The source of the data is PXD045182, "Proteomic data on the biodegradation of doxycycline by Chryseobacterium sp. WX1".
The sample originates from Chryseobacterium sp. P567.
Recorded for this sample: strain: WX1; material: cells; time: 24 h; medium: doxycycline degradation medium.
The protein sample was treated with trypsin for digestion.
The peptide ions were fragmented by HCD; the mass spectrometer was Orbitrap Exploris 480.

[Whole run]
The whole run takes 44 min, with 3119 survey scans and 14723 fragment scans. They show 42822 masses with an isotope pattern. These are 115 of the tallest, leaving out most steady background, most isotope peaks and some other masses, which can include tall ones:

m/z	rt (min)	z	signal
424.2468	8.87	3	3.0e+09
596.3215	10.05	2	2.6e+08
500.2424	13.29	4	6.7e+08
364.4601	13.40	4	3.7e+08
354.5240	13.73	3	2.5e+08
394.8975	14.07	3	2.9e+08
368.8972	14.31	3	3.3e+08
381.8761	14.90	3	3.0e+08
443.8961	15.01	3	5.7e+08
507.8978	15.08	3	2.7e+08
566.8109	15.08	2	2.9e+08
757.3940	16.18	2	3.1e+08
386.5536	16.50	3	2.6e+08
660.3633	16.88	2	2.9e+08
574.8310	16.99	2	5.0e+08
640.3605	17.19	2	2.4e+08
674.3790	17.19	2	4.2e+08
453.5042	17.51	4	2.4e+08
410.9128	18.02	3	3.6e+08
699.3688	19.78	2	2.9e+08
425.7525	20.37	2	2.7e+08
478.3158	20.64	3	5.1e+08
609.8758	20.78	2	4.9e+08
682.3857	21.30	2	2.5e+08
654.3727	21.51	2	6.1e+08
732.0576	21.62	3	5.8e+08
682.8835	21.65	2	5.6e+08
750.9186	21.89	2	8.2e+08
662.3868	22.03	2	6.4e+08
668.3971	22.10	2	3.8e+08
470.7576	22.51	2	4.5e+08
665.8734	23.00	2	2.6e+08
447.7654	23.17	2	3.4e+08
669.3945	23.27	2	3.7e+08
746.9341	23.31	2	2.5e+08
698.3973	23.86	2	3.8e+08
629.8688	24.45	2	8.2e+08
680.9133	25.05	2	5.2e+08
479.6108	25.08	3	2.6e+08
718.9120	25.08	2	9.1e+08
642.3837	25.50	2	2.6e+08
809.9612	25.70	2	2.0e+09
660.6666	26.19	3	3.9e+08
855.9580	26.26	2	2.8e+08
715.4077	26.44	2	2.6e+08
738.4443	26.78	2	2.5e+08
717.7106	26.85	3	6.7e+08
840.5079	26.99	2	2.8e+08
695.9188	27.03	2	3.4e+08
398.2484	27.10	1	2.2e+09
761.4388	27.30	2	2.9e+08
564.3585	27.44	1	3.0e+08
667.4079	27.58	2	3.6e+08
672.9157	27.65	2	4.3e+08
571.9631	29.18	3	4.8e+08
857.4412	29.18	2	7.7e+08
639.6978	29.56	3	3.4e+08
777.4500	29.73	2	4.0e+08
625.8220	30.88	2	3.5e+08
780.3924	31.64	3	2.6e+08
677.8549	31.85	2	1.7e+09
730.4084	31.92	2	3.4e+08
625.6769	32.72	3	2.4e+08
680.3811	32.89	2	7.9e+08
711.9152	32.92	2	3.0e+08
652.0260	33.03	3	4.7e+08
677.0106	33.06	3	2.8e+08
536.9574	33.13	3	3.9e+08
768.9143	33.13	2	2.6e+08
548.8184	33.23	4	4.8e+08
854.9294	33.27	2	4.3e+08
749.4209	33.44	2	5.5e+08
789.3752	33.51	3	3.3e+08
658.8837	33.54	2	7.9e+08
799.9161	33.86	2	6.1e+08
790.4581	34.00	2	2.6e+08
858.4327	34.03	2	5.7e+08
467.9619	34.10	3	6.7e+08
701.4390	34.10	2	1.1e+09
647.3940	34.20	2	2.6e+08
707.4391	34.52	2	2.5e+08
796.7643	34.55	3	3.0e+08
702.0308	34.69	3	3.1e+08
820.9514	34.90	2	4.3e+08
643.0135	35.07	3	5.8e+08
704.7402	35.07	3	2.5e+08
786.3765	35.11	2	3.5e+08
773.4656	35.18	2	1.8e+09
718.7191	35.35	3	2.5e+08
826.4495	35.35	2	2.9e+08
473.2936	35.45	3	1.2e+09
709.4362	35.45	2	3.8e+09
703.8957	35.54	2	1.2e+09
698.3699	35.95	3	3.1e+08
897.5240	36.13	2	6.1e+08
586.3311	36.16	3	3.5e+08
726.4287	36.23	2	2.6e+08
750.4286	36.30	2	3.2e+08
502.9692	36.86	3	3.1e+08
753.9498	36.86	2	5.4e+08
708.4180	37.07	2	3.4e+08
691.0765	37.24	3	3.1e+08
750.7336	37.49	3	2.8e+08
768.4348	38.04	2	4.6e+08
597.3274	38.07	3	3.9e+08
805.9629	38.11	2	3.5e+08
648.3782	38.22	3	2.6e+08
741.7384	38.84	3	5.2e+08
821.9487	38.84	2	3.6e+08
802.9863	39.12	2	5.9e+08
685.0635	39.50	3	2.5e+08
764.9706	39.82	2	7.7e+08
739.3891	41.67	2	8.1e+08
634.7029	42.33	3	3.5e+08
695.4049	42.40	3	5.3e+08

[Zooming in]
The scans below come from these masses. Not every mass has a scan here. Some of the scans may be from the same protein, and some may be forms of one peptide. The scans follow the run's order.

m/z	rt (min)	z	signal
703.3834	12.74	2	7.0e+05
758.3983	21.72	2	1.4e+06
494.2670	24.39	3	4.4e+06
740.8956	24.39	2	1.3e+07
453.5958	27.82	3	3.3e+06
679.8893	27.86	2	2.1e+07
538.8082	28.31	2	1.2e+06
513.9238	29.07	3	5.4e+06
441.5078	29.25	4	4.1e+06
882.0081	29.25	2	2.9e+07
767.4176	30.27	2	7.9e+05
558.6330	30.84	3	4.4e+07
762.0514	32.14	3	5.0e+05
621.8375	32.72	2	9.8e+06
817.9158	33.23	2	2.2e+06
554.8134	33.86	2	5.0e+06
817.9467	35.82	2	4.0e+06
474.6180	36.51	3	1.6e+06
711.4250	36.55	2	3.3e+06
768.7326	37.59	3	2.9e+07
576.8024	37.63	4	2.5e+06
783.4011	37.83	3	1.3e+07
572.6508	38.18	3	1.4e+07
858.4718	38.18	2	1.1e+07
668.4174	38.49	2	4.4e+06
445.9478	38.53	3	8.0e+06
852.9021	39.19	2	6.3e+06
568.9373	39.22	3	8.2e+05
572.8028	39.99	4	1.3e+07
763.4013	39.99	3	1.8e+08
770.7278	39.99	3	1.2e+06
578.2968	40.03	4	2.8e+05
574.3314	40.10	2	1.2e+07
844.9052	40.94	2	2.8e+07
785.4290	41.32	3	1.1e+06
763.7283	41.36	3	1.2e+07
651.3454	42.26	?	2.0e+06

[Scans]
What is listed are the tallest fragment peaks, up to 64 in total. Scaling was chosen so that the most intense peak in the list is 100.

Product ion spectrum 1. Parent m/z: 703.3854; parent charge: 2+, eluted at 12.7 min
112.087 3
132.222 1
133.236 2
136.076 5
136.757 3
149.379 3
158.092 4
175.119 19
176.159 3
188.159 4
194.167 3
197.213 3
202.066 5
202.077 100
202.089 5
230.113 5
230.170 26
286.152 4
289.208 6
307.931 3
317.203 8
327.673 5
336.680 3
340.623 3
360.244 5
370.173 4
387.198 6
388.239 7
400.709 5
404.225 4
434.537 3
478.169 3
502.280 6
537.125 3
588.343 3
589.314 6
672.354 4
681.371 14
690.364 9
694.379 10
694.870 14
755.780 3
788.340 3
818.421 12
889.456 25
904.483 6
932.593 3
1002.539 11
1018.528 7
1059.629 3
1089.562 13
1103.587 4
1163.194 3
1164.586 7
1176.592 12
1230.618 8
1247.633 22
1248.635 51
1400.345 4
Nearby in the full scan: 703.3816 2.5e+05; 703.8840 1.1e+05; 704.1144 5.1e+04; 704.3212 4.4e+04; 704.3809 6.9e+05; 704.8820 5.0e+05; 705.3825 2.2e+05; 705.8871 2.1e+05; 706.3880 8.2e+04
Match: (tmt)-SANSTQAITQR
Confidence: 99%
Fragment assignments:
- 112.087: imm(R-NH3)
- 158.092: y1-NH3
- 175.119: y1
- 230.170: tag ion
- 286.152: y2-NH3
- 289.208: a1
- 317.203: b1
- 360.244: a2
- 387.198: y3-NH3
- 388.239: b2
- 404.225: y3
- 502.280: b3
- 588.343: y5
- 589.314: b4
- 672.354: b5-H2O
- 690.364: b5
- 694.379: parent-H2O²⁺
- 694.870: parent-NH3²⁺
- 818.421: b6
- 889.456: b7
- 904.483: y8
- 1002.539: b8
- 1018.528: y9
- 1089.562: y10
- 1103.587: b9

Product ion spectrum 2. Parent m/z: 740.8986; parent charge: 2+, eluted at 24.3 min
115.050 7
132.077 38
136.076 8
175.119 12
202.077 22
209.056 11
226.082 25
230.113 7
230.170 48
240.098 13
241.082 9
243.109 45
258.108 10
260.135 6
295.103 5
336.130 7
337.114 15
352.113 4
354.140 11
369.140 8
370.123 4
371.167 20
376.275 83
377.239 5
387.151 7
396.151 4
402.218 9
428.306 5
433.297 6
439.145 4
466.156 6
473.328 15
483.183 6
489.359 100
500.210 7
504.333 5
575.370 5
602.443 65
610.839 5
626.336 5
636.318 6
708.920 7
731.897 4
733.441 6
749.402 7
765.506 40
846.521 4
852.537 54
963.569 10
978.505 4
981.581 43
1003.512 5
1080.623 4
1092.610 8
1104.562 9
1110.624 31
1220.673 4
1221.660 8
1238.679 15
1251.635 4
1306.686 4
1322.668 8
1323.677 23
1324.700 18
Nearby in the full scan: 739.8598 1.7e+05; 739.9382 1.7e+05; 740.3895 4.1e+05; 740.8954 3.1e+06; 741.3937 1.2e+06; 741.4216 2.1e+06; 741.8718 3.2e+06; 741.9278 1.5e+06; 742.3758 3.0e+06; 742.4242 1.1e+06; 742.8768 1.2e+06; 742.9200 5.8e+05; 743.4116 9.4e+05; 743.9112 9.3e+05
Match: NQQEESYILK(tmt)
Confidence: 99%
Fragment assignments:
- 136.076: imm(Y)
- 226.082: b2-NH3
- 230.113: int. QE-CO
- 230.170: tag ion
- 240.098: int. QE-H2O
- 243.109: b2
- 258.108: int. QE
- 354.140: b3-NH3
- 369.140: int. QEE-H2O
- 371.167: b3
- 376.275: y1
- 387.151: int. QEE
- 483.183: b4-NH3
- 489.359: y2
- 500.210: b4
- 602.443: y3
- 610.839: y8-H2O²⁺
- 765.506: y4
- 852.537: y5
- 963.569: y6-H2O
- 981.581: y6
- 1092.610: y7-H2O
- 1110.624: y7
- 1220.673: y8-H2O
- 1221.660: y8-NH3
- 1238.679: y8

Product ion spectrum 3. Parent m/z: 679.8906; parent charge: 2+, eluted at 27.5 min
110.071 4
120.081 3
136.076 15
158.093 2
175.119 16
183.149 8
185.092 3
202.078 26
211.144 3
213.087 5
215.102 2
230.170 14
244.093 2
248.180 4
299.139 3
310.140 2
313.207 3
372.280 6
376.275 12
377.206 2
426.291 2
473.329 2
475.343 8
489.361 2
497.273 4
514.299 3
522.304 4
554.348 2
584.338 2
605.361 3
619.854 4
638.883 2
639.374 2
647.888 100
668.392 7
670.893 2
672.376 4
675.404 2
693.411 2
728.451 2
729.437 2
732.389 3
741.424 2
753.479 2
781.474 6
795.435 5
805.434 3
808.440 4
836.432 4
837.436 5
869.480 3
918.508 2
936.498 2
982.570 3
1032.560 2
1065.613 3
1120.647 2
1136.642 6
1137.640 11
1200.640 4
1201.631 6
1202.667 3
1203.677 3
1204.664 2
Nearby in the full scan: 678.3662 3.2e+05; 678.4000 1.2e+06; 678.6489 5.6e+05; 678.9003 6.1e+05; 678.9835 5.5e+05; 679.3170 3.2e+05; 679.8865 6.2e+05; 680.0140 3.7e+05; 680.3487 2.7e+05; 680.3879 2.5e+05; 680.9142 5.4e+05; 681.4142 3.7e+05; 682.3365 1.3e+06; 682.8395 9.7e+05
Match: (tmt)-M(ox)IQNIPLER
Confidence: 90%
Fragment assignments:
- 158.093: y1-NH3
- 175.119: y1
- 230.170: tag ion
- 377.206: b1
- 426.291: b2-CH4SO
- 497.273: y4-NH3
- 514.299: y4
- 554.348: b3-CH4SO
- 647.888: parent-CH4SO²⁺
- 668.392: b4-CH4SO
- 732.389: b4
- 741.424: y6
- 781.474: b5-CH4SO
- 869.480: y7
- 982.570: y8

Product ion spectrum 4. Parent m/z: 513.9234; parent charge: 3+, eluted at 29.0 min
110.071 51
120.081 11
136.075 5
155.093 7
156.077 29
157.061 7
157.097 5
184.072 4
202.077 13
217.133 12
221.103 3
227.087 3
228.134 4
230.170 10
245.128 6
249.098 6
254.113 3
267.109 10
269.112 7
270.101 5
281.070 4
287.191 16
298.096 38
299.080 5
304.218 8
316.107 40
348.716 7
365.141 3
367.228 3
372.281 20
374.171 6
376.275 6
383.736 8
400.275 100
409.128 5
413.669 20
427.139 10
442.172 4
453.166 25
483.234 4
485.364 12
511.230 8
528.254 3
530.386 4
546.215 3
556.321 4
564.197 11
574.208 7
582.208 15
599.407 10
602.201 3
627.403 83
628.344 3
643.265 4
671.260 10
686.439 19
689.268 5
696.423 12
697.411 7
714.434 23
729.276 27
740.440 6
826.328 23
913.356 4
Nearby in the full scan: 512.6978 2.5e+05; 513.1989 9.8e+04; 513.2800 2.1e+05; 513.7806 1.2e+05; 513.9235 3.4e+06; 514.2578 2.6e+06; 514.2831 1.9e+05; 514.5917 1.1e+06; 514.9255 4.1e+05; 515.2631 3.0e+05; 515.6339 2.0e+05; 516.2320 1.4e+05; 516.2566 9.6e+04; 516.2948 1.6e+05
Match: (tmt)-GLLNSPFEHC(cam)H
Confidence: 99%
Fragment assignments:
- 110.071: imm(H)
- 120.081: imm(F)
- 156.077: y1
- 217.133: int. PF-CO
- 227.087: y3²⁺
- 228.134: int. LN
- 230.170: tag ion
- 245.128: int. PF
- 249.098: int. EH-H2O
- 267.109: int. EH
- 287.191: b1
- 298.096: y2-H2O
- 316.107: y2
- 365.141: y5²⁺
- 372.281: a2
- 374.171: int. PFE
- 400.275: b2
- 409.128: int. EHC(cam)-H2O
- 413.669: y6²⁺
- 427.139: int. EHC(cam)
- 453.166: y3
- 485.364: a3
- 511.230: int. PFEH
- 564.197: y4-H2O
- 574.208: int. FEHC(cam)
- 582.208: y4
- 599.407: a4
- 627.403: b4
- 671.260: int. PFEHC(cam)
- 686.439: a5
- 696.423: b5-H2O
- 697.411: b5-NH3
- 714.434: b5
- 729.276: y5
- 826.328: y6
- 913.356: y7

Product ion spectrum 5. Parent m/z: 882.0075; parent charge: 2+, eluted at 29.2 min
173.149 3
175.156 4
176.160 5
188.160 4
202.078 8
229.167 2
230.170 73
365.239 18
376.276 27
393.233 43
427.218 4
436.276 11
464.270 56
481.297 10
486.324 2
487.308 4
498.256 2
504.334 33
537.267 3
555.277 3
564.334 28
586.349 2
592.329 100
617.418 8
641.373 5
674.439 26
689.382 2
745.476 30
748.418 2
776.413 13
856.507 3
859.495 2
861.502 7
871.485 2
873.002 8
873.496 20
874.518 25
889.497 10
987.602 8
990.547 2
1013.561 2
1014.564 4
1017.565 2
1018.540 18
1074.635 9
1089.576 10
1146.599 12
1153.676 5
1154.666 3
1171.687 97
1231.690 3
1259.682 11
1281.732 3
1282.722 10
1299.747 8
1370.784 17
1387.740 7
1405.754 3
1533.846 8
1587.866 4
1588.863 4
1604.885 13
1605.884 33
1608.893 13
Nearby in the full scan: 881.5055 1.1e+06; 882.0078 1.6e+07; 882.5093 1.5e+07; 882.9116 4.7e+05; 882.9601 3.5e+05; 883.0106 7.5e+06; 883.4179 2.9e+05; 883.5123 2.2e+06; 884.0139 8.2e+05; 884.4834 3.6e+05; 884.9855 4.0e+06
Match: (tmt)-YAQPSIEAGIQK(tmt)
Confidence: 99%
Fragment assignments:
- 230.170: tag ion
- 365.239: a1
- 376.276: y1
- 393.233: b1
- 427.218: int. PSIE
- 436.276: a2
- 464.270: b2
- 486.324: y2-H2O
- 487.308: y2-NH3
- 498.256: int. PSIEA
- 504.334: y2
- 555.277: int. PSIEAG
- 564.334: a3
- 586.349: y9²⁺
- 592.329: b3
- 617.418: y3
- 641.373: y10-H2O²⁺
- 674.439: y4
- 689.382: b4
- 745.476: y5
- 748.418: a5
- 776.413: b5
- 856.507: y6-H2O
- 861.502: a6
- 871.485: b6-H2O
- 873.002: parent-H2O²⁺
- 873.496: parent-NH3²⁺
- 874.518: y6
- 889.497: b6
- 987.602: y7
- 990.547: a7
- 1018.540: b7
- 1074.635: y8
- 1089.576: b8
- 1146.599: b9
- 1153.676: y9-H2O
- 1154.666: y9-NH3
- 1171.687: y9
- 1231.690: a10
- 1259.682: b10
- 1281.732: y10-H2O
- 1282.722: y10-NH3
- 1299.747: y10
- 1370.784: y11
- 1387.740: b11

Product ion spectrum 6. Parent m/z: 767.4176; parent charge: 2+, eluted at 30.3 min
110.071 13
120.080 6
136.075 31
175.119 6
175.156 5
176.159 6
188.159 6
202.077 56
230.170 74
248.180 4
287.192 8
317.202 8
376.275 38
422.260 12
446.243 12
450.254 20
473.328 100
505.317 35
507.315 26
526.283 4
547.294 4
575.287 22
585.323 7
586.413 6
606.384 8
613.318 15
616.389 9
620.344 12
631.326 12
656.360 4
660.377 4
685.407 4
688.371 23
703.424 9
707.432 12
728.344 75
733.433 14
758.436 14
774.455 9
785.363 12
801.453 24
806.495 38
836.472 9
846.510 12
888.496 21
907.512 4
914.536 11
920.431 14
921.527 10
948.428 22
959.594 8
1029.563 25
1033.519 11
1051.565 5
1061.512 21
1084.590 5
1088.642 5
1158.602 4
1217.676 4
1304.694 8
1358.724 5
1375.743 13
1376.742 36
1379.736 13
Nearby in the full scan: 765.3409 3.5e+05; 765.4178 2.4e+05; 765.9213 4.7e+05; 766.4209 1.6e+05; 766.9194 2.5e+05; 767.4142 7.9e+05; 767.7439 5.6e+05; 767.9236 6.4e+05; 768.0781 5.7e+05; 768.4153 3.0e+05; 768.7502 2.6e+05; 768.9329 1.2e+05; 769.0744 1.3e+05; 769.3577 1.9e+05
Match: (tmt)-GYYN(deam)GYIPK(tmt)
Confidence: 99%
Fragment assignments:
- 136.075: imm(Y)
- 230.170: tag ion
- 287.192: b1
- 376.275: y1
- 422.260: a2
- 450.254: b2
- 473.328: y2
- 585.323: a3
- 586.413: y3
- 613.318: b3
- 728.344: b4
- 785.363: b5
- 806.495: y5
- 920.431: a6
- 921.527: y6
- 948.428: b6
- 1033.519: a7
- 1061.512: b7
- 1084.590: y7

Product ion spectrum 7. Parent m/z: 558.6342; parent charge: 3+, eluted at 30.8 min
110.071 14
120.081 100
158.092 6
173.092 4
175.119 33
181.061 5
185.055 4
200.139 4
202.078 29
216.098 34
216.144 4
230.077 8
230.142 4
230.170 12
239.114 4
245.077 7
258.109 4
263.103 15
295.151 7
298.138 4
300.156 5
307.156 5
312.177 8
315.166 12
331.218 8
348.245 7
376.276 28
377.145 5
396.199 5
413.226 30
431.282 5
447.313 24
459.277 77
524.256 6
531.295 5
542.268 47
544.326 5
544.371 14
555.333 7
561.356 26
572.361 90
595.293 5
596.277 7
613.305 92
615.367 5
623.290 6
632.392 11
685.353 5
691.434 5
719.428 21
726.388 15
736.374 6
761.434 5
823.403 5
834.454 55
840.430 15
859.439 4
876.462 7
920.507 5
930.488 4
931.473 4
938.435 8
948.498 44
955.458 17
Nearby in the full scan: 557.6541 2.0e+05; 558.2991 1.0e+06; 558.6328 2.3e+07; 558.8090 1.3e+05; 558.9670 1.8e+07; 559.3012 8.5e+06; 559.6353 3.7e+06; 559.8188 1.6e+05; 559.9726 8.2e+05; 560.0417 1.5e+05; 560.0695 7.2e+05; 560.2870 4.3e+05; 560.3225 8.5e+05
Match: (tmt)-TQLFDNLAETHR
Confidence: 99%
Fragment assignments:
- 110.071: imm(H)
- 120.081: imm(F)
- 158.092: y1-NH3
- 175.119: y1
- 230.077: int. DN
- 230.170: tag ion
- 239.114: int. TH
- 263.103: int. FD
- 295.151: y2-NH3
- 307.156: y5²⁺
- 312.177: y2
- 331.218: b1
- 377.145: int. FDN
- 396.199: y3-NH3
- 413.226: y3
- 431.282: a2
- 459.277: b2
- 524.256: y4-H2O
- 542.268: y4
- 544.371: a3
- 555.333: b3-NH3
- 572.361: b3
- 595.293: y5-H2O
- 596.277: y5-NH3
- 613.305: y5
- 691.434: a4
- 719.428: b4
- 726.388: y6
- 823.403: y7-NH3
- 834.454: b5
- 840.430: y7
- 920.507: a6
- 930.488: b6-H2O
- 931.473: b6-NH3
- 938.435: y8-NH3
- 948.498: b6
- 955.458: y8

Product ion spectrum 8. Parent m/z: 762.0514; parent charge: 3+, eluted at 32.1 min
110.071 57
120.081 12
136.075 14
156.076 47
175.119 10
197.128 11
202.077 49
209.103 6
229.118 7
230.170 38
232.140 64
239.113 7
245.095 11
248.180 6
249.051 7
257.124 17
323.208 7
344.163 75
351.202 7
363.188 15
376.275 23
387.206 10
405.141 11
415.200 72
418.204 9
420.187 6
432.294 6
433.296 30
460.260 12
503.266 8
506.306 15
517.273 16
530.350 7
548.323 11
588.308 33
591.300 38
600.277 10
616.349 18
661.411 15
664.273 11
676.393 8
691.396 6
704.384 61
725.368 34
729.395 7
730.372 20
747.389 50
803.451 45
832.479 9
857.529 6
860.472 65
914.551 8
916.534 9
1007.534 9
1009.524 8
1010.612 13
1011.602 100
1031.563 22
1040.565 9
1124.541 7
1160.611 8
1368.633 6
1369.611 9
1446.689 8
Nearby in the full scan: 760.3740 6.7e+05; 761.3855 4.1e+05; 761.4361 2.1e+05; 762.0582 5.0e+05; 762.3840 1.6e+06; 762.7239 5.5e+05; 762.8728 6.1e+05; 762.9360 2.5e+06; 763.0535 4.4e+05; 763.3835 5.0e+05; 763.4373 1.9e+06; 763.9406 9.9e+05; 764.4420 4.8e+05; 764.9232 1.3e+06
Match: (tmt)-TEMILIDDN(deam)GNIHAVADGR
Confidence: 90%
Other possibilities: (tmt)-TEMILIDDNGN(deam)IHAVADGR (10%)
The doubt is over which residue is modified.
Fragment assignments, assuming the first:
- 110.071: imm(H)
- 175.119: y1
- 230.170: tag ion
- 232.140: y2
- 363.188: y7²⁺
- 418.204: y4
- 460.260: b2
- 517.273: y5
- 588.308: y6
- 591.300: b3
- 676.393: a4
- 704.384: b4
- 725.368: y7
- 1009.524: y10
- 1124.541: y11
- 1160.611: b8
- 1446.689: b11

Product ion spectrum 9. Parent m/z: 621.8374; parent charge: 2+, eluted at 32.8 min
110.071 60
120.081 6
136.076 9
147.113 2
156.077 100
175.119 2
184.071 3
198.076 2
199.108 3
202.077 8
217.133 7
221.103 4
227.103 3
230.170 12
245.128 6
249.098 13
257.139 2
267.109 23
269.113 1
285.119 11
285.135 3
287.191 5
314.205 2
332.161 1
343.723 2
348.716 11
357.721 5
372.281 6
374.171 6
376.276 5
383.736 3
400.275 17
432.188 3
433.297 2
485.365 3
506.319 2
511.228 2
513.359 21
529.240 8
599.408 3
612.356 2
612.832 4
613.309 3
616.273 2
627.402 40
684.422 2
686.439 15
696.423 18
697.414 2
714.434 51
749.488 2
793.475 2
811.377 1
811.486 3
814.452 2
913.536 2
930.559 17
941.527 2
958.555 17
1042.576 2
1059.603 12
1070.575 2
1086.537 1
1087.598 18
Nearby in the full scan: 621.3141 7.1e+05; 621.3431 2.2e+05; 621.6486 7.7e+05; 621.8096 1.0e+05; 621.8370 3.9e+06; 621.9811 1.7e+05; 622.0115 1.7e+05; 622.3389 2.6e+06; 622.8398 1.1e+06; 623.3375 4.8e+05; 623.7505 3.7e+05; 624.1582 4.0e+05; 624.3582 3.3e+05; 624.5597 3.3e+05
Compared with scan 4, the neutral mass is about 297.09 Da lighter. The peaks in common include scan 4's b1, b2, b4, b5 and y1. Moved by the same mass: scan 4's y4 to 285.119 (y2 here), y5 to 432.188 (y3 here), y6 to 529.240 (y4 here), y7 to 616.273 (y5 here).
Match: (tmt)-GLLNSPFEH
Confidence: 99%
Fragment assignments:
- 110.071: imm(H)
- 120.081: imm(F)
- 156.077: y1
- 217.133: int. PF-CO
- 230.170: tag ion
- 245.128: int. PF
- 267.109: y2-H2O
- 285.119: y2
- 287.191: b1
- 332.161: int. SPF
- 372.281: a2
- 374.171: int. PFE
- 400.275: b2
- 432.188: y3
- 485.365: a3
- 511.228: y4-H2O
- 513.359: b3
- 529.240: y4
- 599.408: a4
- 612.832: parent-H2O²⁺
- 616.273: y5
- 627.402: b4
- 686.439: a5
- 696.423: b5-H2O
- 697.414: b5-NH3
- 714.434: b5
- 793.475: b6-H2O
- 811.486: b6
- 930.559: a7
- 941.527: b7-NH3
- 958.555: b7
- 1059.603: a8
- 1070.575: b8-NH3
- 1087.598: b8

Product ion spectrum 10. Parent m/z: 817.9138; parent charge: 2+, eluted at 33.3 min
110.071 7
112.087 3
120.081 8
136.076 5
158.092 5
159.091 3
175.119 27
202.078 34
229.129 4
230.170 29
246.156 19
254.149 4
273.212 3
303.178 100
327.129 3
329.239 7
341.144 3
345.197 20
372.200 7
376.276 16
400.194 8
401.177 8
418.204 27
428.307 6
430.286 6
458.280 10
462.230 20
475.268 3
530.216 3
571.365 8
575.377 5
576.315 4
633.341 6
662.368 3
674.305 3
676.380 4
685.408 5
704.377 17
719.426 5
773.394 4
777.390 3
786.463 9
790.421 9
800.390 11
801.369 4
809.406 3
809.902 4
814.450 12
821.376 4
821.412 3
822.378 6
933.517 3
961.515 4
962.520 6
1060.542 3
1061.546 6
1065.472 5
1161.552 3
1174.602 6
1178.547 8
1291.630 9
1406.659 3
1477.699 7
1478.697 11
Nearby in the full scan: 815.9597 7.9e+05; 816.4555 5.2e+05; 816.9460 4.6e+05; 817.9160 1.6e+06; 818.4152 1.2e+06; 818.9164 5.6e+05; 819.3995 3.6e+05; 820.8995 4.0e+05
Match: (tmt)-DILNEFPDSEAR
Confidence: 98%
Fragment assignments:
- 112.087: imm(R-NH3)
- 120.081: imm(F)
- 158.092: y1-NH3
- 175.119: y1
- 229.129: y2-NH3
- 230.170: tag ion
- 246.156: y2
- 345.197: b1
- 430.286: a2
- 458.280: b2
- 462.230: y4
- 571.365: b3
- 674.305: y6
- 685.408: b4
- 809.406: parent-NH3²⁺
- 809.902: parent-NH3²⁺ iso1
- 814.450: b5
- 821.376: y7
- 961.515: b6

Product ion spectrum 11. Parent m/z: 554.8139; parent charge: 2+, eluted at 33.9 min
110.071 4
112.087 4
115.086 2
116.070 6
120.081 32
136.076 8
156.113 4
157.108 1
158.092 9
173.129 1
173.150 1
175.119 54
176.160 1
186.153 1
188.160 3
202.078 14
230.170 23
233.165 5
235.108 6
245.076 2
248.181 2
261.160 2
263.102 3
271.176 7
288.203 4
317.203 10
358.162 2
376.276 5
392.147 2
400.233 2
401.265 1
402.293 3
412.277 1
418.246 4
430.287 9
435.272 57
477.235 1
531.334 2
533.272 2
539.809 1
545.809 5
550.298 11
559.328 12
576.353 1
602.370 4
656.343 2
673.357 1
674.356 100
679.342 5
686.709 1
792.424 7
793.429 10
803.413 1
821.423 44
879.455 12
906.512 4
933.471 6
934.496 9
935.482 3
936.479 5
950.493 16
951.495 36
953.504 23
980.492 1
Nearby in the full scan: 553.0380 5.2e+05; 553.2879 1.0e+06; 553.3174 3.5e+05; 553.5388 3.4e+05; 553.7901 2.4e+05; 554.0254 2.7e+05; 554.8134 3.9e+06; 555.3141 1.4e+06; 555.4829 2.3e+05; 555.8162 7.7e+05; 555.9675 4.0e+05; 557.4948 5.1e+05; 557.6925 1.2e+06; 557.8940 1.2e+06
Match: (tmt)-SLEDFIR
Confidence: 95%
Fragment assignments:
- 112.087: imm(R-NH3)
- 120.081: imm(F)
- 157.108: y1-H2O
- 158.092: y1-NH3
- 175.119: y1
- 230.170: tag ion
- 233.165: int. FI-CO
- 235.108: int. DF-CO
- 245.076: int. ED
- 261.160: int. FI
- 263.102: int. DF
- 271.176: y2-NH3
- 288.203: y2
- 317.203: b1
- 358.162: int. LED
- 392.147: int. EDF
- 402.293: a2
- 412.277: b2-H2O
- 418.246: y3-NH3
- 430.287: b2
- 435.272: y3
- 531.334: a3
- 533.272: y4-NH3
- 545.809: parent-H2O²⁺
- 550.298: y4
- 559.328: b3
- 656.343: b4-H2O
- 674.356: b4
- 679.342: y5
- 792.424: y6
- 793.429: a5
- 803.413: b5-H2O
- 821.423: b5

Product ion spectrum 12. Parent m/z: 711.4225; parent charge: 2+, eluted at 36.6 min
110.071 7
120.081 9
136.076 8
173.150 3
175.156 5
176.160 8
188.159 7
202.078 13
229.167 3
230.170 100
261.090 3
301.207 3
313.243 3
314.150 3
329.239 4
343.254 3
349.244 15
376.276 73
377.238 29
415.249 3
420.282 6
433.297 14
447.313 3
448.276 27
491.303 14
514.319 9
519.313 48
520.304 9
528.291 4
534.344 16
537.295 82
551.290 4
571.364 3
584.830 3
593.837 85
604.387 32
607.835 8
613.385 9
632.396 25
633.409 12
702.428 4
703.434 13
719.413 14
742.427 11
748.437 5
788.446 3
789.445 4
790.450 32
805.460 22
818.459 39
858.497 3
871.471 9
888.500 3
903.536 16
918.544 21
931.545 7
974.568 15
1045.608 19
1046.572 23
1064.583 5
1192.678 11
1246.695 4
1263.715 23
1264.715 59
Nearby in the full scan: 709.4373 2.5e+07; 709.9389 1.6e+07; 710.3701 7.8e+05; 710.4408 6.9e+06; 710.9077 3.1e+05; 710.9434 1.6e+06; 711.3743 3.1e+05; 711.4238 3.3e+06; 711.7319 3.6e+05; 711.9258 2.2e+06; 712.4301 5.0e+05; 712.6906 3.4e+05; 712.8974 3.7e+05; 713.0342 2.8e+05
Match: (tmt)-FAAIADIDK(tmt)
Confidence: 99%
Fragment assignments:
- 120.081: imm(F)
- 230.170: tag ion
- 349.244: a1
- 376.276: y1
- 377.238: b1
- 420.282: a2
- 448.276: b2
- 491.303: y2
- 519.313: b3
- 604.387: y3
- 632.396: b4
- 703.434: b5
- 719.413: y4
- 790.450: y5
- 818.459: b6
- 903.536: y6
- 931.545: b7
- 974.568: y7
- 1045.608: y8
- 1046.572: b8

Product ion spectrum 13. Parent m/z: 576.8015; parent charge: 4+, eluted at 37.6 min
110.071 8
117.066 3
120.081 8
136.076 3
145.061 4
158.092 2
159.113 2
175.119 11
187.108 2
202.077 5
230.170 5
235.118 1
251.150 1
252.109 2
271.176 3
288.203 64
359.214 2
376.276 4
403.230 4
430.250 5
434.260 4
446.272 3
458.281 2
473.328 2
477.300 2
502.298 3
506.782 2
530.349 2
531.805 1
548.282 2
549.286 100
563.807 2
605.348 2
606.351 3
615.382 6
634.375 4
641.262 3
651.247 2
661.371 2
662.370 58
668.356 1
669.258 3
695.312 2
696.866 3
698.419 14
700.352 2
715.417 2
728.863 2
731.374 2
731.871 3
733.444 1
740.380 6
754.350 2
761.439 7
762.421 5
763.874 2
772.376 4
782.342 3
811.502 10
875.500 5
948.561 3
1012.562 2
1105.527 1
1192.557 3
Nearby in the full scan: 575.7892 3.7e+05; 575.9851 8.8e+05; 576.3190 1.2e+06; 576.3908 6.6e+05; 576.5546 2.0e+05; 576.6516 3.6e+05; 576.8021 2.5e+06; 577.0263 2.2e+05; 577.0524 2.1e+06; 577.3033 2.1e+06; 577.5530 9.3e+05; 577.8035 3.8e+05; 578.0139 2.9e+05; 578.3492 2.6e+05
Match: (tmt)-GFDIVSGGTDNHLM(ox)LVDLR
Confidence: 99%
Fragment assignments:
- 110.071: imm(H)
- 117.066: int. SG-CO
- 120.081: imm(F)
- 145.061: int. SG
- 158.092: y1-NH3
- 159.113: int. VS-CO
- 175.119: y1
- 187.108: int. VS
- 230.170: tag ion
- 251.150: int. HL
- 252.109: int. NH
- 271.176: y2-NH3
- 288.203: y2
- 403.230: y3
- 434.260: b2
- 502.298: y4
- 506.782: y8²⁺
- 531.805: y9-CH4SO²⁺
- 548.282: y15³⁺
- 549.286: b3
- 563.807: y9²⁺
- 615.382: y5
- 634.375: a4
- 662.370: b4
- 668.356: y12-CH4SO²⁺
- 696.866: y13-CH4SO²⁺
- 698.419: y6-CH4SO
- 700.352: y12²⁺
- 728.863: y13²⁺
- 733.444: a5
- 740.380: y14-CH4SO²⁺
- 761.439: b5
- 762.421: y6
- 772.376: y14²⁺
- 811.502: y7-CH4SO
- 875.500: y7
- 948.561: y8-CH4SO
- 1012.562: y8

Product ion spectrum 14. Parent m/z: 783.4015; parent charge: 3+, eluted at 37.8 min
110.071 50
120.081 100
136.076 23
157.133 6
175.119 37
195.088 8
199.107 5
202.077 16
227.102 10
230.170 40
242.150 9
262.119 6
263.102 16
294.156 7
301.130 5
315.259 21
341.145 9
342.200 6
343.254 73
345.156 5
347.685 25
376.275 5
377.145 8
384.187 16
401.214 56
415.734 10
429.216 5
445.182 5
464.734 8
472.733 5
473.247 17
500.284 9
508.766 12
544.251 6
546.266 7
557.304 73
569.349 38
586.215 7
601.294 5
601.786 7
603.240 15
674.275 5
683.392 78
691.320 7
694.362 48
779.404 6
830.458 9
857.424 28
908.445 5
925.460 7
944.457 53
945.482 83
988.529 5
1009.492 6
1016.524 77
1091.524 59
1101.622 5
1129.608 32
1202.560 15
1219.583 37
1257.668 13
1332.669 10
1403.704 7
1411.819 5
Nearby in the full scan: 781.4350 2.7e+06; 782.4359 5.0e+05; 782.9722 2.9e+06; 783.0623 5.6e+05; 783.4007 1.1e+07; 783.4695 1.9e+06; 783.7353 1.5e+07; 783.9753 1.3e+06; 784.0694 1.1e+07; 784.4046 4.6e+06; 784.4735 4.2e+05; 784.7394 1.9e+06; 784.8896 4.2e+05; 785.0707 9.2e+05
Match: (tmt)-LPENFDALQFSYHGVPER
Confidence: 99%
Fragment assignments:
- 110.071: imm(H)
- 120.081: imm(F)
- 136.076: imm(Y)
- 175.119: y1
- 195.088: int. HG
- 199.107: int. PE-CO
- 227.102: int. PE
- 230.170: tag ion
- 242.150: int. LQ
- 262.119: int. NF
- 263.102: int. FD
- 294.156: int. HGV
- 301.130: int. YH
- 315.259: a1
- 341.145: int. PEN
- 343.254: b1
- 347.685: y6²⁺
- 377.145: int. NFD
- 384.187: y3-NH3
- 401.214: y3
- 429.216: y7²⁺
- 445.182: int. SYHG
- 472.733: y8²⁺
- 500.284: y4
- 546.266: y9²⁺
- 557.304: y5
- 569.349: b3
- 601.294: y10-H2O²⁺
- 601.786: y10-NH3²⁺
- 603.240: int. PENFD
- 674.275: int. PENFDA
- 683.392: b4
- 694.362: y6
- 830.458: b5
- 857.424: y7
- 944.457: y8
- 945.482: b6
- 988.529: a7
- 1016.524: b7
- 1091.524: y9
- 1129.608: b8
- 1202.560: y10-NH3
- 1219.583: y10
- 1257.668: b9
- 1332.669: y11
- 1403.704: y12

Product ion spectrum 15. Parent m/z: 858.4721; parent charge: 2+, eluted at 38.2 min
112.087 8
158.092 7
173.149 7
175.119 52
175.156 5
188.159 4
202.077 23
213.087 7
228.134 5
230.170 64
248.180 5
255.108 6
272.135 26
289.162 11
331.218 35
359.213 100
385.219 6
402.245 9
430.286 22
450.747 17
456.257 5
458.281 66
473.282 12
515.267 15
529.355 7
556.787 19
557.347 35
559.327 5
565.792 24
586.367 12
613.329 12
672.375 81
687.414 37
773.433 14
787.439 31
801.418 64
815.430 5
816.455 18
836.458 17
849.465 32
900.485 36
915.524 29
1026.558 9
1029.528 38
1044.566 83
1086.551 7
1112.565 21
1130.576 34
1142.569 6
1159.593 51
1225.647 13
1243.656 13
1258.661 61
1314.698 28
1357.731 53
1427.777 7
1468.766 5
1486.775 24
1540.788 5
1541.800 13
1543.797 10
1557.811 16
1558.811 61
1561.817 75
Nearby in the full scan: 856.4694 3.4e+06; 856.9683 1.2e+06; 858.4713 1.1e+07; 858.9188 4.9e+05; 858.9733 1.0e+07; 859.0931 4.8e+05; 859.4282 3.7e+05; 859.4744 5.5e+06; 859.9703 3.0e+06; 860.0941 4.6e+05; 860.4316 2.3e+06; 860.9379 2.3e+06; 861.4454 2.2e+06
Match: (tmt)-EVVDEVETLAINR
Confidence: 99%
Fragment assignments:
- 112.087: imm(R-NH3)
- 158.092: y1-NH3
- 175.119: y1
- 228.134: int. IN
- 230.170: tag ion
- 272.135: y2-NH3
- 289.162: y2
- 331.218: a1
- 359.213: b1
- 385.219: y3-NH3
- 402.245: y3
- 430.286: a2
- 456.257: y4-NH3
- 458.281: b2
- 473.282: y4
- 529.355: a3
- 557.347: b3
- 586.367: y5
- 672.375: b4
- 687.414: y6
- 801.418: b5
- 816.455: y7
- 849.465: parent-H2O²⁺
- 900.485: b6
- 915.524: y8
- 1026.558: y9-H2O
- 1029.528: b7
- 1044.566: y9
- 1112.565: b8-H2O
- 1130.576: b8
- 1142.569: y10-NH3
- 1159.593: y10
- 1225.647: b9-H2O
- 1243.656: b9
- 1258.661: y11
- 1314.698: b10
- 1357.731: y12
- 1427.777: b11

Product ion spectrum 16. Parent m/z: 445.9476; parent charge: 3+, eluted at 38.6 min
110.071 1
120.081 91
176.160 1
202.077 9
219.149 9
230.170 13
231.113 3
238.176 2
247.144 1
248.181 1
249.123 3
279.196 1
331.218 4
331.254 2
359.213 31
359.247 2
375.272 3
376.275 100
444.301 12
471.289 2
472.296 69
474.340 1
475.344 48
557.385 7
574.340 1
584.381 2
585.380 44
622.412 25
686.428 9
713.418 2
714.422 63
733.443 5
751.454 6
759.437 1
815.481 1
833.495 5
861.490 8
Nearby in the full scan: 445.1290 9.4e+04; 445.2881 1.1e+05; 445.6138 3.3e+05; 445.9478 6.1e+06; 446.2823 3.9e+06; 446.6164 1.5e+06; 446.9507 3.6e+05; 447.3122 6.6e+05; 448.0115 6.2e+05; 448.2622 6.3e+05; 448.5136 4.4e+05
Match: (tmt)-ELIEFVK(tmt)
Confidence: 90%
Fragment assignments:
- 120.081: imm(F)
- 219.149: int. FV-CO
- 230.170: tag ion
- 238.176: y2²⁺
- 247.144: int. FV
- 331.218: a1
- 359.213: b1
- 359.247: y1-NH3
- 376.275: y1
- 444.301: a2
- 472.296: b2
- 475.344: y2
- 557.385: a3
- 585.380: b3
- 622.412: y3
- 686.428: a4
- 714.422: b4
- 733.443: y4-H2O
- 751.454: y4
- 833.495: a5
- 861.490: b5

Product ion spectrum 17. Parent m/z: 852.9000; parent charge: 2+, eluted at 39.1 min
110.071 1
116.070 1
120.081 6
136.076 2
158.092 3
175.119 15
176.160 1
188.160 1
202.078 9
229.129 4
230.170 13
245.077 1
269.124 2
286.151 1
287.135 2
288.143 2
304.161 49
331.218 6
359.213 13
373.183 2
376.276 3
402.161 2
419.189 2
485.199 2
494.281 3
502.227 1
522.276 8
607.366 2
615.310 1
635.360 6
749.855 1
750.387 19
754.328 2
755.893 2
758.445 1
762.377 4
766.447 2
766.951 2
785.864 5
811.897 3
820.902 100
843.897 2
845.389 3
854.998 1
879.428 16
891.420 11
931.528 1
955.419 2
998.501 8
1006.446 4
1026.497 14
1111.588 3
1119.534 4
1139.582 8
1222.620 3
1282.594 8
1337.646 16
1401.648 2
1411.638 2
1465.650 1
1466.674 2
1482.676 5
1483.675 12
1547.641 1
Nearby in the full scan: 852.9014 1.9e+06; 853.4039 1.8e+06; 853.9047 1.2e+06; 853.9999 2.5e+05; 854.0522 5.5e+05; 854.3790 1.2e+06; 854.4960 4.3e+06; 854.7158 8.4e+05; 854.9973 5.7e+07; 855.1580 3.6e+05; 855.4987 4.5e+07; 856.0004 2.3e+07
Match: (tmt)-EYLDEFLM(ox)DER
Confidence: 99%
Fragment assignments:
- 120.081: imm(F)
- 136.076: imm(Y)
- 158.092: y1-NH3
- 175.119: y1
- 230.170: tag ion
- 245.077: int. DE
- 286.151: y2-H2O
- 287.135: y2-NH3
- 304.161: y2
- 331.218: a1
- 359.213: b1
- 402.161: y3-NH3
- 419.189: y3
- 494.281: a2
- 502.227: y4-CH4SO
- 522.276: b2
- 607.366: a3
- 615.310: y5-CH4SO
- 635.360: b3
- 750.387: b4
- 762.377: y6-CH4SO
- 820.902: parent-CH4SO²⁺
- 843.897: parent-H2O²⁺
- 879.428: b5
- 891.420: y7-CH4SO
- 955.419: y7
- 998.501: a6
- 1006.446: y8-CH4SO
- 1026.497: b6
- 1111.588: a7
- 1119.534: y9-CH4SO
- 1139.582: b7
- 1222.620: b8-CH4SO
- 1282.594: y10-CH4SO
- 1337.646: b9-CH4SO
- 1401.648: b9

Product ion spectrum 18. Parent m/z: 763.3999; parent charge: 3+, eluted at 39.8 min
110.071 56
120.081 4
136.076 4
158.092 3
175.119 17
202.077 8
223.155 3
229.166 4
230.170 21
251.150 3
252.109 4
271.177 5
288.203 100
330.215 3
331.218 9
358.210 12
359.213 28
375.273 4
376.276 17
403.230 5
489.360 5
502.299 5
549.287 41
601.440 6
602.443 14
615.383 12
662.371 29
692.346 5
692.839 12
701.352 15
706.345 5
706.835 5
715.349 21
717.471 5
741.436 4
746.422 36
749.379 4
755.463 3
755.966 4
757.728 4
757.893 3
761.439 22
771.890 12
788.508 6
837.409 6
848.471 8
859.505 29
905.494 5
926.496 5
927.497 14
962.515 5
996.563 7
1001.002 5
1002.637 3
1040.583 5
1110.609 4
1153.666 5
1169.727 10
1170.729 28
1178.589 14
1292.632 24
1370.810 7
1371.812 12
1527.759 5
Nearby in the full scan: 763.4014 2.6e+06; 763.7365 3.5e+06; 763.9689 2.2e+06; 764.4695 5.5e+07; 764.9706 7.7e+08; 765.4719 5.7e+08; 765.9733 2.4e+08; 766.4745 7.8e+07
Relative to scan 13, this peptide measures about 16.00 Da lighter. The peaks in common include that scan's b3, b4, b5, y1, y2, y3, y4 and y5. Shifted by that mass: scan 13's y6 to 746.422, y7 to 859.505, y8 to 996.563.
Match: (tmt)-GFDIVSGGTDNHLMLVDLR
Confidence: 99%
Fragment assignments:
- 110.071: imm(H)
- 120.081: imm(F)
- 158.092: y1-NH3
- 175.119: y1
- 223.155: int. HL-CO
- 230.170: tag ion
- 251.150: int. HL
- 252.109: int. NH
- 271.177: y2-NH3
- 288.203: y2
- 403.230: y3
- 502.299: y4
- 549.287: b3
- 615.383: y5
- 662.371: b4
- 706.345: b12-H2O²⁺
- 706.835: b12-NH3²⁺
- 715.349: b12²⁺
- 746.422: y6
- 757.728: parent-NH3³⁺
- 761.439: b5
- 771.890: b13²⁺
- 837.409: b14²⁺
- 848.471: b6
- 859.505: y7
- 905.494: b7
- 962.515: b8
- 996.563: y8
- 1001.002: b17²⁺
- 1110.609: y9
- 1178.589: b10
- 1292.632: b11
- 1527.759: y14

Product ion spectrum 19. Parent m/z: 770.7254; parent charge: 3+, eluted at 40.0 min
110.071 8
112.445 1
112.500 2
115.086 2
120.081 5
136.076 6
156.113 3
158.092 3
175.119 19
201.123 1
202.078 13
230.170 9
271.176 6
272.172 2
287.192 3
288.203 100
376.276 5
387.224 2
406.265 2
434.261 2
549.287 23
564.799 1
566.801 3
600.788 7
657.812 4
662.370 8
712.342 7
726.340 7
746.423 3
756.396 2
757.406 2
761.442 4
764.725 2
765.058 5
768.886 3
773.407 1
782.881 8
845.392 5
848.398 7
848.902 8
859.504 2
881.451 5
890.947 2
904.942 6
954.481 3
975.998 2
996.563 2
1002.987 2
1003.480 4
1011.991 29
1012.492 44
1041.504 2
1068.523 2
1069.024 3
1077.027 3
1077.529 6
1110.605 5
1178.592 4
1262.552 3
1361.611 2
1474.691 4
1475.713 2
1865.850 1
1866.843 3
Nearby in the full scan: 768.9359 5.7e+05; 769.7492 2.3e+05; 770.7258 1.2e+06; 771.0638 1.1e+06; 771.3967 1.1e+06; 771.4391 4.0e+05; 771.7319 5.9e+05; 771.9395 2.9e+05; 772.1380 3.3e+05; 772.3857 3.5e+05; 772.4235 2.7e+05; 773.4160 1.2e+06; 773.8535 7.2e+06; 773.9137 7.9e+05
Against scan 18, the neutral mass is about 21.98 Da heavier. The peaks in common include scan 18's b4, b5, y1, y2, y6, y7, y8 and y9. Moved by the same mass, divided by the ion's charge: scan 18's b12²⁺ to 726.340, b13²⁺ to 782.881, b14²⁺ to 848.398, b17²⁺ to 1011.991.
Match: (tmt)-GFDIVSGGTDNHLMLVDLR with a sodium ion in place of a proton (+21.982 Da) (unlocalised)
Confidence: 90%
Fragment assignments:
- 110.071: imm(H)
- 120.081: imm(F)
- 158.092: y1-NH3
- 175.119: y1
- 230.170: tag ion
- 271.176: y2-NH3
- 287.192: b1
- 288.203: y2
- 406.265: a2
- 434.261: b2
- 549.287: b3
- 662.370: b4
- 726.340: b12²⁺
- 746.423: y6
- 761.442: b5
- 764.725: parent-H2O³⁺
- 765.058: parent-NH3³⁺
- 782.881: b13²⁺
- 848.398: b14²⁺
- 848.902: b14²⁺ iso1
- 859.504: y7
- 881.451: y16²⁺
- 904.942: b15²⁺
- 954.481: b16²⁺
- 996.563: y8
- 1002.987: b17-H2O²⁺
- 1003.480: b17-NH3²⁺
- 1011.991: b17²⁺
- 1012.492: y18²⁺
- 1068.523: b18²⁺
- 1069.024: b18²⁺ iso1
- 1110.605: y9

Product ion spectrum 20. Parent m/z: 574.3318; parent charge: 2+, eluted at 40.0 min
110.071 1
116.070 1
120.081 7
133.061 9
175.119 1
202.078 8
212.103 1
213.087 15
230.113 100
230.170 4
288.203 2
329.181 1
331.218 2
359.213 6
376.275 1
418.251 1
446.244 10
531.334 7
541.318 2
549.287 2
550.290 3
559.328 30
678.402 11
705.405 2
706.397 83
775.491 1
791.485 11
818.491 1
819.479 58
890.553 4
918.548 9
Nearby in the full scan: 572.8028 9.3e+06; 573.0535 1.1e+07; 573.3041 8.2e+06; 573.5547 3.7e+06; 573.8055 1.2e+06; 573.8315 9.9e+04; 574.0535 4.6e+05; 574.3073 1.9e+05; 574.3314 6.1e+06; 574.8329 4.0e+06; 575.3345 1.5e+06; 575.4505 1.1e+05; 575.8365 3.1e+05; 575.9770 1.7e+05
Match: (tmt)-ESLFLVPN
Confidence: 99%
Fragment assignments:
- 120.081: imm(F)
- 133.061: y1
- 212.103: y2-H2O
- 213.087: y2-NH3
- 230.113: y2
- 230.170: tag ion
- 329.181: y3
- 331.218: a1
- 359.213: b1
- 418.251: a2
- 446.244: b2
- 531.334: a3
- 541.318: b3-H2O
- 559.328: b3
- 678.402: a4
- 706.397: b4
- 791.485: a5
- 819.479: b5
- 890.553: a6
- 918.548: b6

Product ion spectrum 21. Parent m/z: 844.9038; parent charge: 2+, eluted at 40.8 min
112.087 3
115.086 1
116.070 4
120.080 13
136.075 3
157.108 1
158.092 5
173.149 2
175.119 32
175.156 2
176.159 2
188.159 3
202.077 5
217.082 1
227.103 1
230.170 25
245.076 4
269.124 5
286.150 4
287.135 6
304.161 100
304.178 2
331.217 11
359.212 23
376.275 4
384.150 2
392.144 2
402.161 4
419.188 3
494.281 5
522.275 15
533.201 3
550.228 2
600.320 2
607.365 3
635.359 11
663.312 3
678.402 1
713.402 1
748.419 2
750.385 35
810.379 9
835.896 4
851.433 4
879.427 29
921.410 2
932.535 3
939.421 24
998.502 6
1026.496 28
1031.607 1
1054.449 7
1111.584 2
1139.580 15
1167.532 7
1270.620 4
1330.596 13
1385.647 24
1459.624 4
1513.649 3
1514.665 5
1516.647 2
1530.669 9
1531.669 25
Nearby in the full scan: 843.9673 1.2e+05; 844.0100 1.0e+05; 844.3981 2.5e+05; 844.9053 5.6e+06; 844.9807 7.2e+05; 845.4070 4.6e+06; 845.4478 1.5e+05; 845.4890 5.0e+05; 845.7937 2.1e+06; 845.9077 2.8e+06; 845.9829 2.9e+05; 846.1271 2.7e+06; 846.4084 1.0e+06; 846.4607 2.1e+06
Relative to scan 17, the neutral mass is about 15.99 Da lighter. Recurring here: that scan's b3, b4, b5, b6, b7, y1, y2 and y3. Moved by the same mass: that scan's b9 to 1385.647, y7 to 939.421.
Match: (tmt)-EYLDEFLMDER
Confidence: 99%
Fragment assignments:
- 112.087: imm(R-NH3)
- 120.080: imm(F)
- 136.075: imm(Y)
- 157.108: y1-H2O
- 158.092: y1-NH3
- 175.119: y1
- 217.082: int. DE-CO
- 230.170: tag ion
- 245.076: int. DE
- 286.150: y2-H2O
- 287.135: y2-NH3
- 304.161: y2
- 331.217: a1
- 359.212: b1
- 392.144: int. DEF
- 402.161: y3-NH3
- 419.188: y3
- 494.281: a2
- 522.275: b2
- 533.201: y4-NH3
- 550.228: y4
- 607.365: a3
- 635.359: b3
- 663.312: y5
- 750.385: b4
- 810.379: y6
- 835.896: parent-H2O²⁺
- 851.433: a5
- 879.427: b5
- 921.410: y7-H2O
- 939.421: y7
- 998.502: a6
- 1026.496: b6
- 1054.449: y8
- 1111.584: a7
- 1139.580: b7
- 1167.532: y9
- 1270.620: b8
- 1330.596: y10
- 1385.647: b9

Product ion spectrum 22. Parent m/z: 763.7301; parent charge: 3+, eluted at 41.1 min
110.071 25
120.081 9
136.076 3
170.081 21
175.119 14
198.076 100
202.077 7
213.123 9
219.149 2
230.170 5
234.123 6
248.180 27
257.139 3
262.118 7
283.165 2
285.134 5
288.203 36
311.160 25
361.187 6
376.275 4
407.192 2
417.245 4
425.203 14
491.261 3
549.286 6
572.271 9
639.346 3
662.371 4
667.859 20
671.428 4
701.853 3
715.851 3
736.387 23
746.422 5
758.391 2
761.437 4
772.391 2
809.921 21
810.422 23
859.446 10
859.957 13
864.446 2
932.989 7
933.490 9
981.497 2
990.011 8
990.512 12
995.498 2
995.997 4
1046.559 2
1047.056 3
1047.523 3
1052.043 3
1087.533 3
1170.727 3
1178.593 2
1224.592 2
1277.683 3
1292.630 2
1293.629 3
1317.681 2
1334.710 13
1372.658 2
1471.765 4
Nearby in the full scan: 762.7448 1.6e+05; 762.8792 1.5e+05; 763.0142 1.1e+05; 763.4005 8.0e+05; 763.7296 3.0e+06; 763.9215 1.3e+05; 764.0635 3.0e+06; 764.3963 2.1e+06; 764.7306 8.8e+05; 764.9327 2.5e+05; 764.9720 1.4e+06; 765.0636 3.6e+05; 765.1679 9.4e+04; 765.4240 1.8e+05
Against scan 18, this peptide measures about 0.99 Da heavier. Recurring here: scan 18's b3, b4, b5, b10, y1, y2 and y6. Moved by the same mass, divided by the ion's charge: that scan's b11 to 1293.629, b13²⁺ to 772.391.
Match: (tmt)-GFDIVSGGTDN(deam)HLMLVDLR
Confidence: 85%
Other possibilities: anything else (15%)
Fragment assignments:
- 110.071: imm(H)
- 120.081: imm(F)
- 175.119: y1
- 230.170: tag ion
- 288.203: y2
- 549.286: b3
- 662.371: b4
- 746.422: y6
- 761.437: b5
- 772.391: b13²⁺
- 1178.593: b10
- 1293.629: b11

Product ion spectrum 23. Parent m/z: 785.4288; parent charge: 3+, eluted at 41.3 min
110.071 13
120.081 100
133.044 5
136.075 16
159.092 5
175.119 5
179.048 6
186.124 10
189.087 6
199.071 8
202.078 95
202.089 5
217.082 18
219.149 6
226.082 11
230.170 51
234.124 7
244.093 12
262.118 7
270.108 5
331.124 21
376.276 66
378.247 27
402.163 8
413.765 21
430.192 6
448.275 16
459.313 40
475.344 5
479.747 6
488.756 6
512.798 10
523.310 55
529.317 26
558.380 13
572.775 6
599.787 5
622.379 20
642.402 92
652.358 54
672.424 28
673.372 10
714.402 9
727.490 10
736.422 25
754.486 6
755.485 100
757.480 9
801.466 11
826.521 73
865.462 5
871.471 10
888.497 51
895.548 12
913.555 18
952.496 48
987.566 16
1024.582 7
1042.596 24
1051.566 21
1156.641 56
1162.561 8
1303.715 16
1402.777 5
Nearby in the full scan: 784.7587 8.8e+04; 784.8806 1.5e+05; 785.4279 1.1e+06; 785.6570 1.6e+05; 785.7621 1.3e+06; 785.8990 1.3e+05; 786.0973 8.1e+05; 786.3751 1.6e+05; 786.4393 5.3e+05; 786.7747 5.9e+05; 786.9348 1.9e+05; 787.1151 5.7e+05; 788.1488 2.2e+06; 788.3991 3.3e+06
Match: (tmt)-GLELIASENFVSENVM(ox)K(tmt)
Confidence: 99%
Fragment assignments:
- 120.081: imm(F)
- 189.087: int. SE-CO
- 199.071: int. SE-H2O
- 217.082: int. SE
- 226.082: int. EN-H2O
- 230.170: tag ion
- 234.124: int. NF-CO
- 244.093: int. EN
- 262.118: int. NF
- 331.124: int. SEN
- 376.276: y1
- 402.163: int. ASEN
- 430.192: int. VSEN
- 459.313: y2-CH4SO
- 523.310: y2
- 529.317: b3
- 558.380: y3-CH4SO
- 622.379: y3
- 642.402: b4
- 672.424: y4-CH4SO
- 727.490: a5
- 736.422: y4
- 755.485: b5
- 801.466: y5-CH4SO
- 826.521: b6
- 865.462: y5
- 888.497: y6-CH4SO
- 895.548: b7-H2O
- 913.555: b7
- 952.496: y6
- 987.566: y7-CH4SO
- 1024.582: b8-H2O
- 1042.596: b8
- 1051.566: y7
- 1156.641: b9
- 1303.715: b10
- 1402.777: b11

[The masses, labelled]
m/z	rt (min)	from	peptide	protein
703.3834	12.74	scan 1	(tmt)-SANSTQAITQR	Uncharacterized protein (A0A411DTS3)
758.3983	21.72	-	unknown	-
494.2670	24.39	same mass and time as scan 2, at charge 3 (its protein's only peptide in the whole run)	NQQEESYILK(tmt)	Aspartokinase (A0A1Z3W3C3) (rests on one peptide)
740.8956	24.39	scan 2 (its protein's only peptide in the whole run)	NQQEESYILK(tmt)	Aspartokinase (A0A1Z3W3C3) (rests on one peptide)
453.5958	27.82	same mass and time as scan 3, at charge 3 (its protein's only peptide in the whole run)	(tmt)-M(ox)IQNIPLER	3'-5' exonuclease (A0AAD1DWM7) (rests on one peptide)
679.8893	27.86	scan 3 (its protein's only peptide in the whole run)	(tmt)-M(ox)IQNIPLER	3'-5' exonuclease (A0AAD1DWM7) (rests on one peptide)
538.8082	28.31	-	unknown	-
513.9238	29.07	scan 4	(tmt)-GLLNSPFEHC(cam)H	glyA
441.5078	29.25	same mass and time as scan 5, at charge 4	(tmt)-YAQPSIEAGIQK(tmt)	a variant or close relative of hemH
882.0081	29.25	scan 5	(tmt)-YAQPSIEAGIQK(tmt)	a variant or close relative of hemH
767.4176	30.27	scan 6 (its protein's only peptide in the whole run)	(tmt)-GYYN(deam)GYIPK(tmt)	Ring-cleaving dioxygenase (A0A411DKV8) (rests on one peptide)
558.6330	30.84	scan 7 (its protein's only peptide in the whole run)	(tmt)-TQLFDNLAETHR	Glycosyl hydrolase (A0AAD1DXK9) (rests on one peptide)
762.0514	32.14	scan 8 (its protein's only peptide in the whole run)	(tmt)-TEMILIDDN(deam)GNIHAVADGR (site uncertain)	a variant or close relative of ggt (rests on one peptide)
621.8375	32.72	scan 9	(tmt)-GLLNSPFEH	glyA
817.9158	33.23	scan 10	(tmt)-DILNEFPDSEAR	Polyprenyl synthetase family protein (A0AAD0YVN1)
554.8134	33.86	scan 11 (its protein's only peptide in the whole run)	(tmt)-SLEDFIR	DNA-directed DNA polymerase (A0A1N7MLE8) (rests on one peptide)
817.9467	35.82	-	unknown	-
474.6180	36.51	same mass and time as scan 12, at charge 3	(tmt)-FAAIADIDK(tmt)	Uncharacterized protein (A0A411DTS3)
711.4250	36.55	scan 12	(tmt)-FAAIADIDK(tmt)	Uncharacterized protein (A0A411DTS3)
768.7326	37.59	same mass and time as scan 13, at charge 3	(tmt)-GFDIVSGGTDNHLM(ox)LVDLR	glyA
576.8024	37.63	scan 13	(tmt)-GFDIVSGGTDNHLM(ox)LVDLR	glyA
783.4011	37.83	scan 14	(tmt)-LPENFDALQFSYHGVPER	hemH
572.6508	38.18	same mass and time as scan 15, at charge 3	(tmt)-EVVDEVETLAINR	glyA
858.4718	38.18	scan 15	(tmt)-EVVDEVETLAINR	glyA
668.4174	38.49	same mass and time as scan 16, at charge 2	(tmt)-ELIEFVK(tmt)	Polyprenyl synthetase family protein (A0AAD0YVN1)
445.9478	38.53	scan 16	(tmt)-ELIEFVK(tmt)	Polyprenyl synthetase family protein (A0AAD0YVN1)
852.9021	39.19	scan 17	(tmt)-EYLDEFLM(ox)DER	hemH
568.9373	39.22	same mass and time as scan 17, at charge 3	(tmt)-EYLDEFLM(ox)DER	hemH
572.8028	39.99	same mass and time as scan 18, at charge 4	(tmt)-GFDIVSGGTDNHLMLVDLR	glyA
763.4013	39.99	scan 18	(tmt)-GFDIVSGGTDNHLMLVDLR	glyA
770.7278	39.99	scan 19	(tmt)-GFDIVSGGTDNHLMLVDLR with a sodium ion in place of a proton (+21.982 Da); the site is not settled	glyA
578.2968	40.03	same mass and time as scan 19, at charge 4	(tmt)-GFDIVSGGTDNHLMLVDLR + a sodium ion in place of a proton (+21.982 Da) (site open)	glyA
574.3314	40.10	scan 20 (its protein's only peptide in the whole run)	(tmt)-ESLFLVPN	Glucose-1-phosphate thymidylyltransferase (A0A411DTS6) (rests on one peptide)
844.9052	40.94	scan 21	(tmt)-EYLDEFLMDER	hemH
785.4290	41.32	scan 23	(tmt)-GLELIASENFVSENVM(ox)K(tmt)	glyA
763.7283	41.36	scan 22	(tmt)-GFDIVSGGTDN(deam)HLMLVDLR	glyA
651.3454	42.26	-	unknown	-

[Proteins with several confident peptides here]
- Scans 1 and 12: 2 peptides of Uncharacterized protein (EU348_22070, A0A411DTS3, Chryseobacterium indologenes). These scans cover residues 66-74 and 162-172 of its 263 residues.
- Scans 4, 9, 13, 15, 18, 19, 22 and 23: 5 peptides of Serine hydroxymethyltransferase (glyA, A0AAD0YTT6, Chryseobacterium indologenes). These scans cover residues 18-34, 58-70, 201-211 and 309-327 of its 421 residues.
- Scans 5, 14, 17 and 21: 3 peptides of Ferrochelatase (hemH, A0A411DK68, Chryseobacterium indologenes) or of its close relatives.
- Scans 10 and 16: 2 peptides of Polyprenyl synthetase family protein (EG352_08420, A0AAD0YVN1, Chryseobacterium indologenes). These scans cover residues 272-278 and 299-310 of its 325 residues.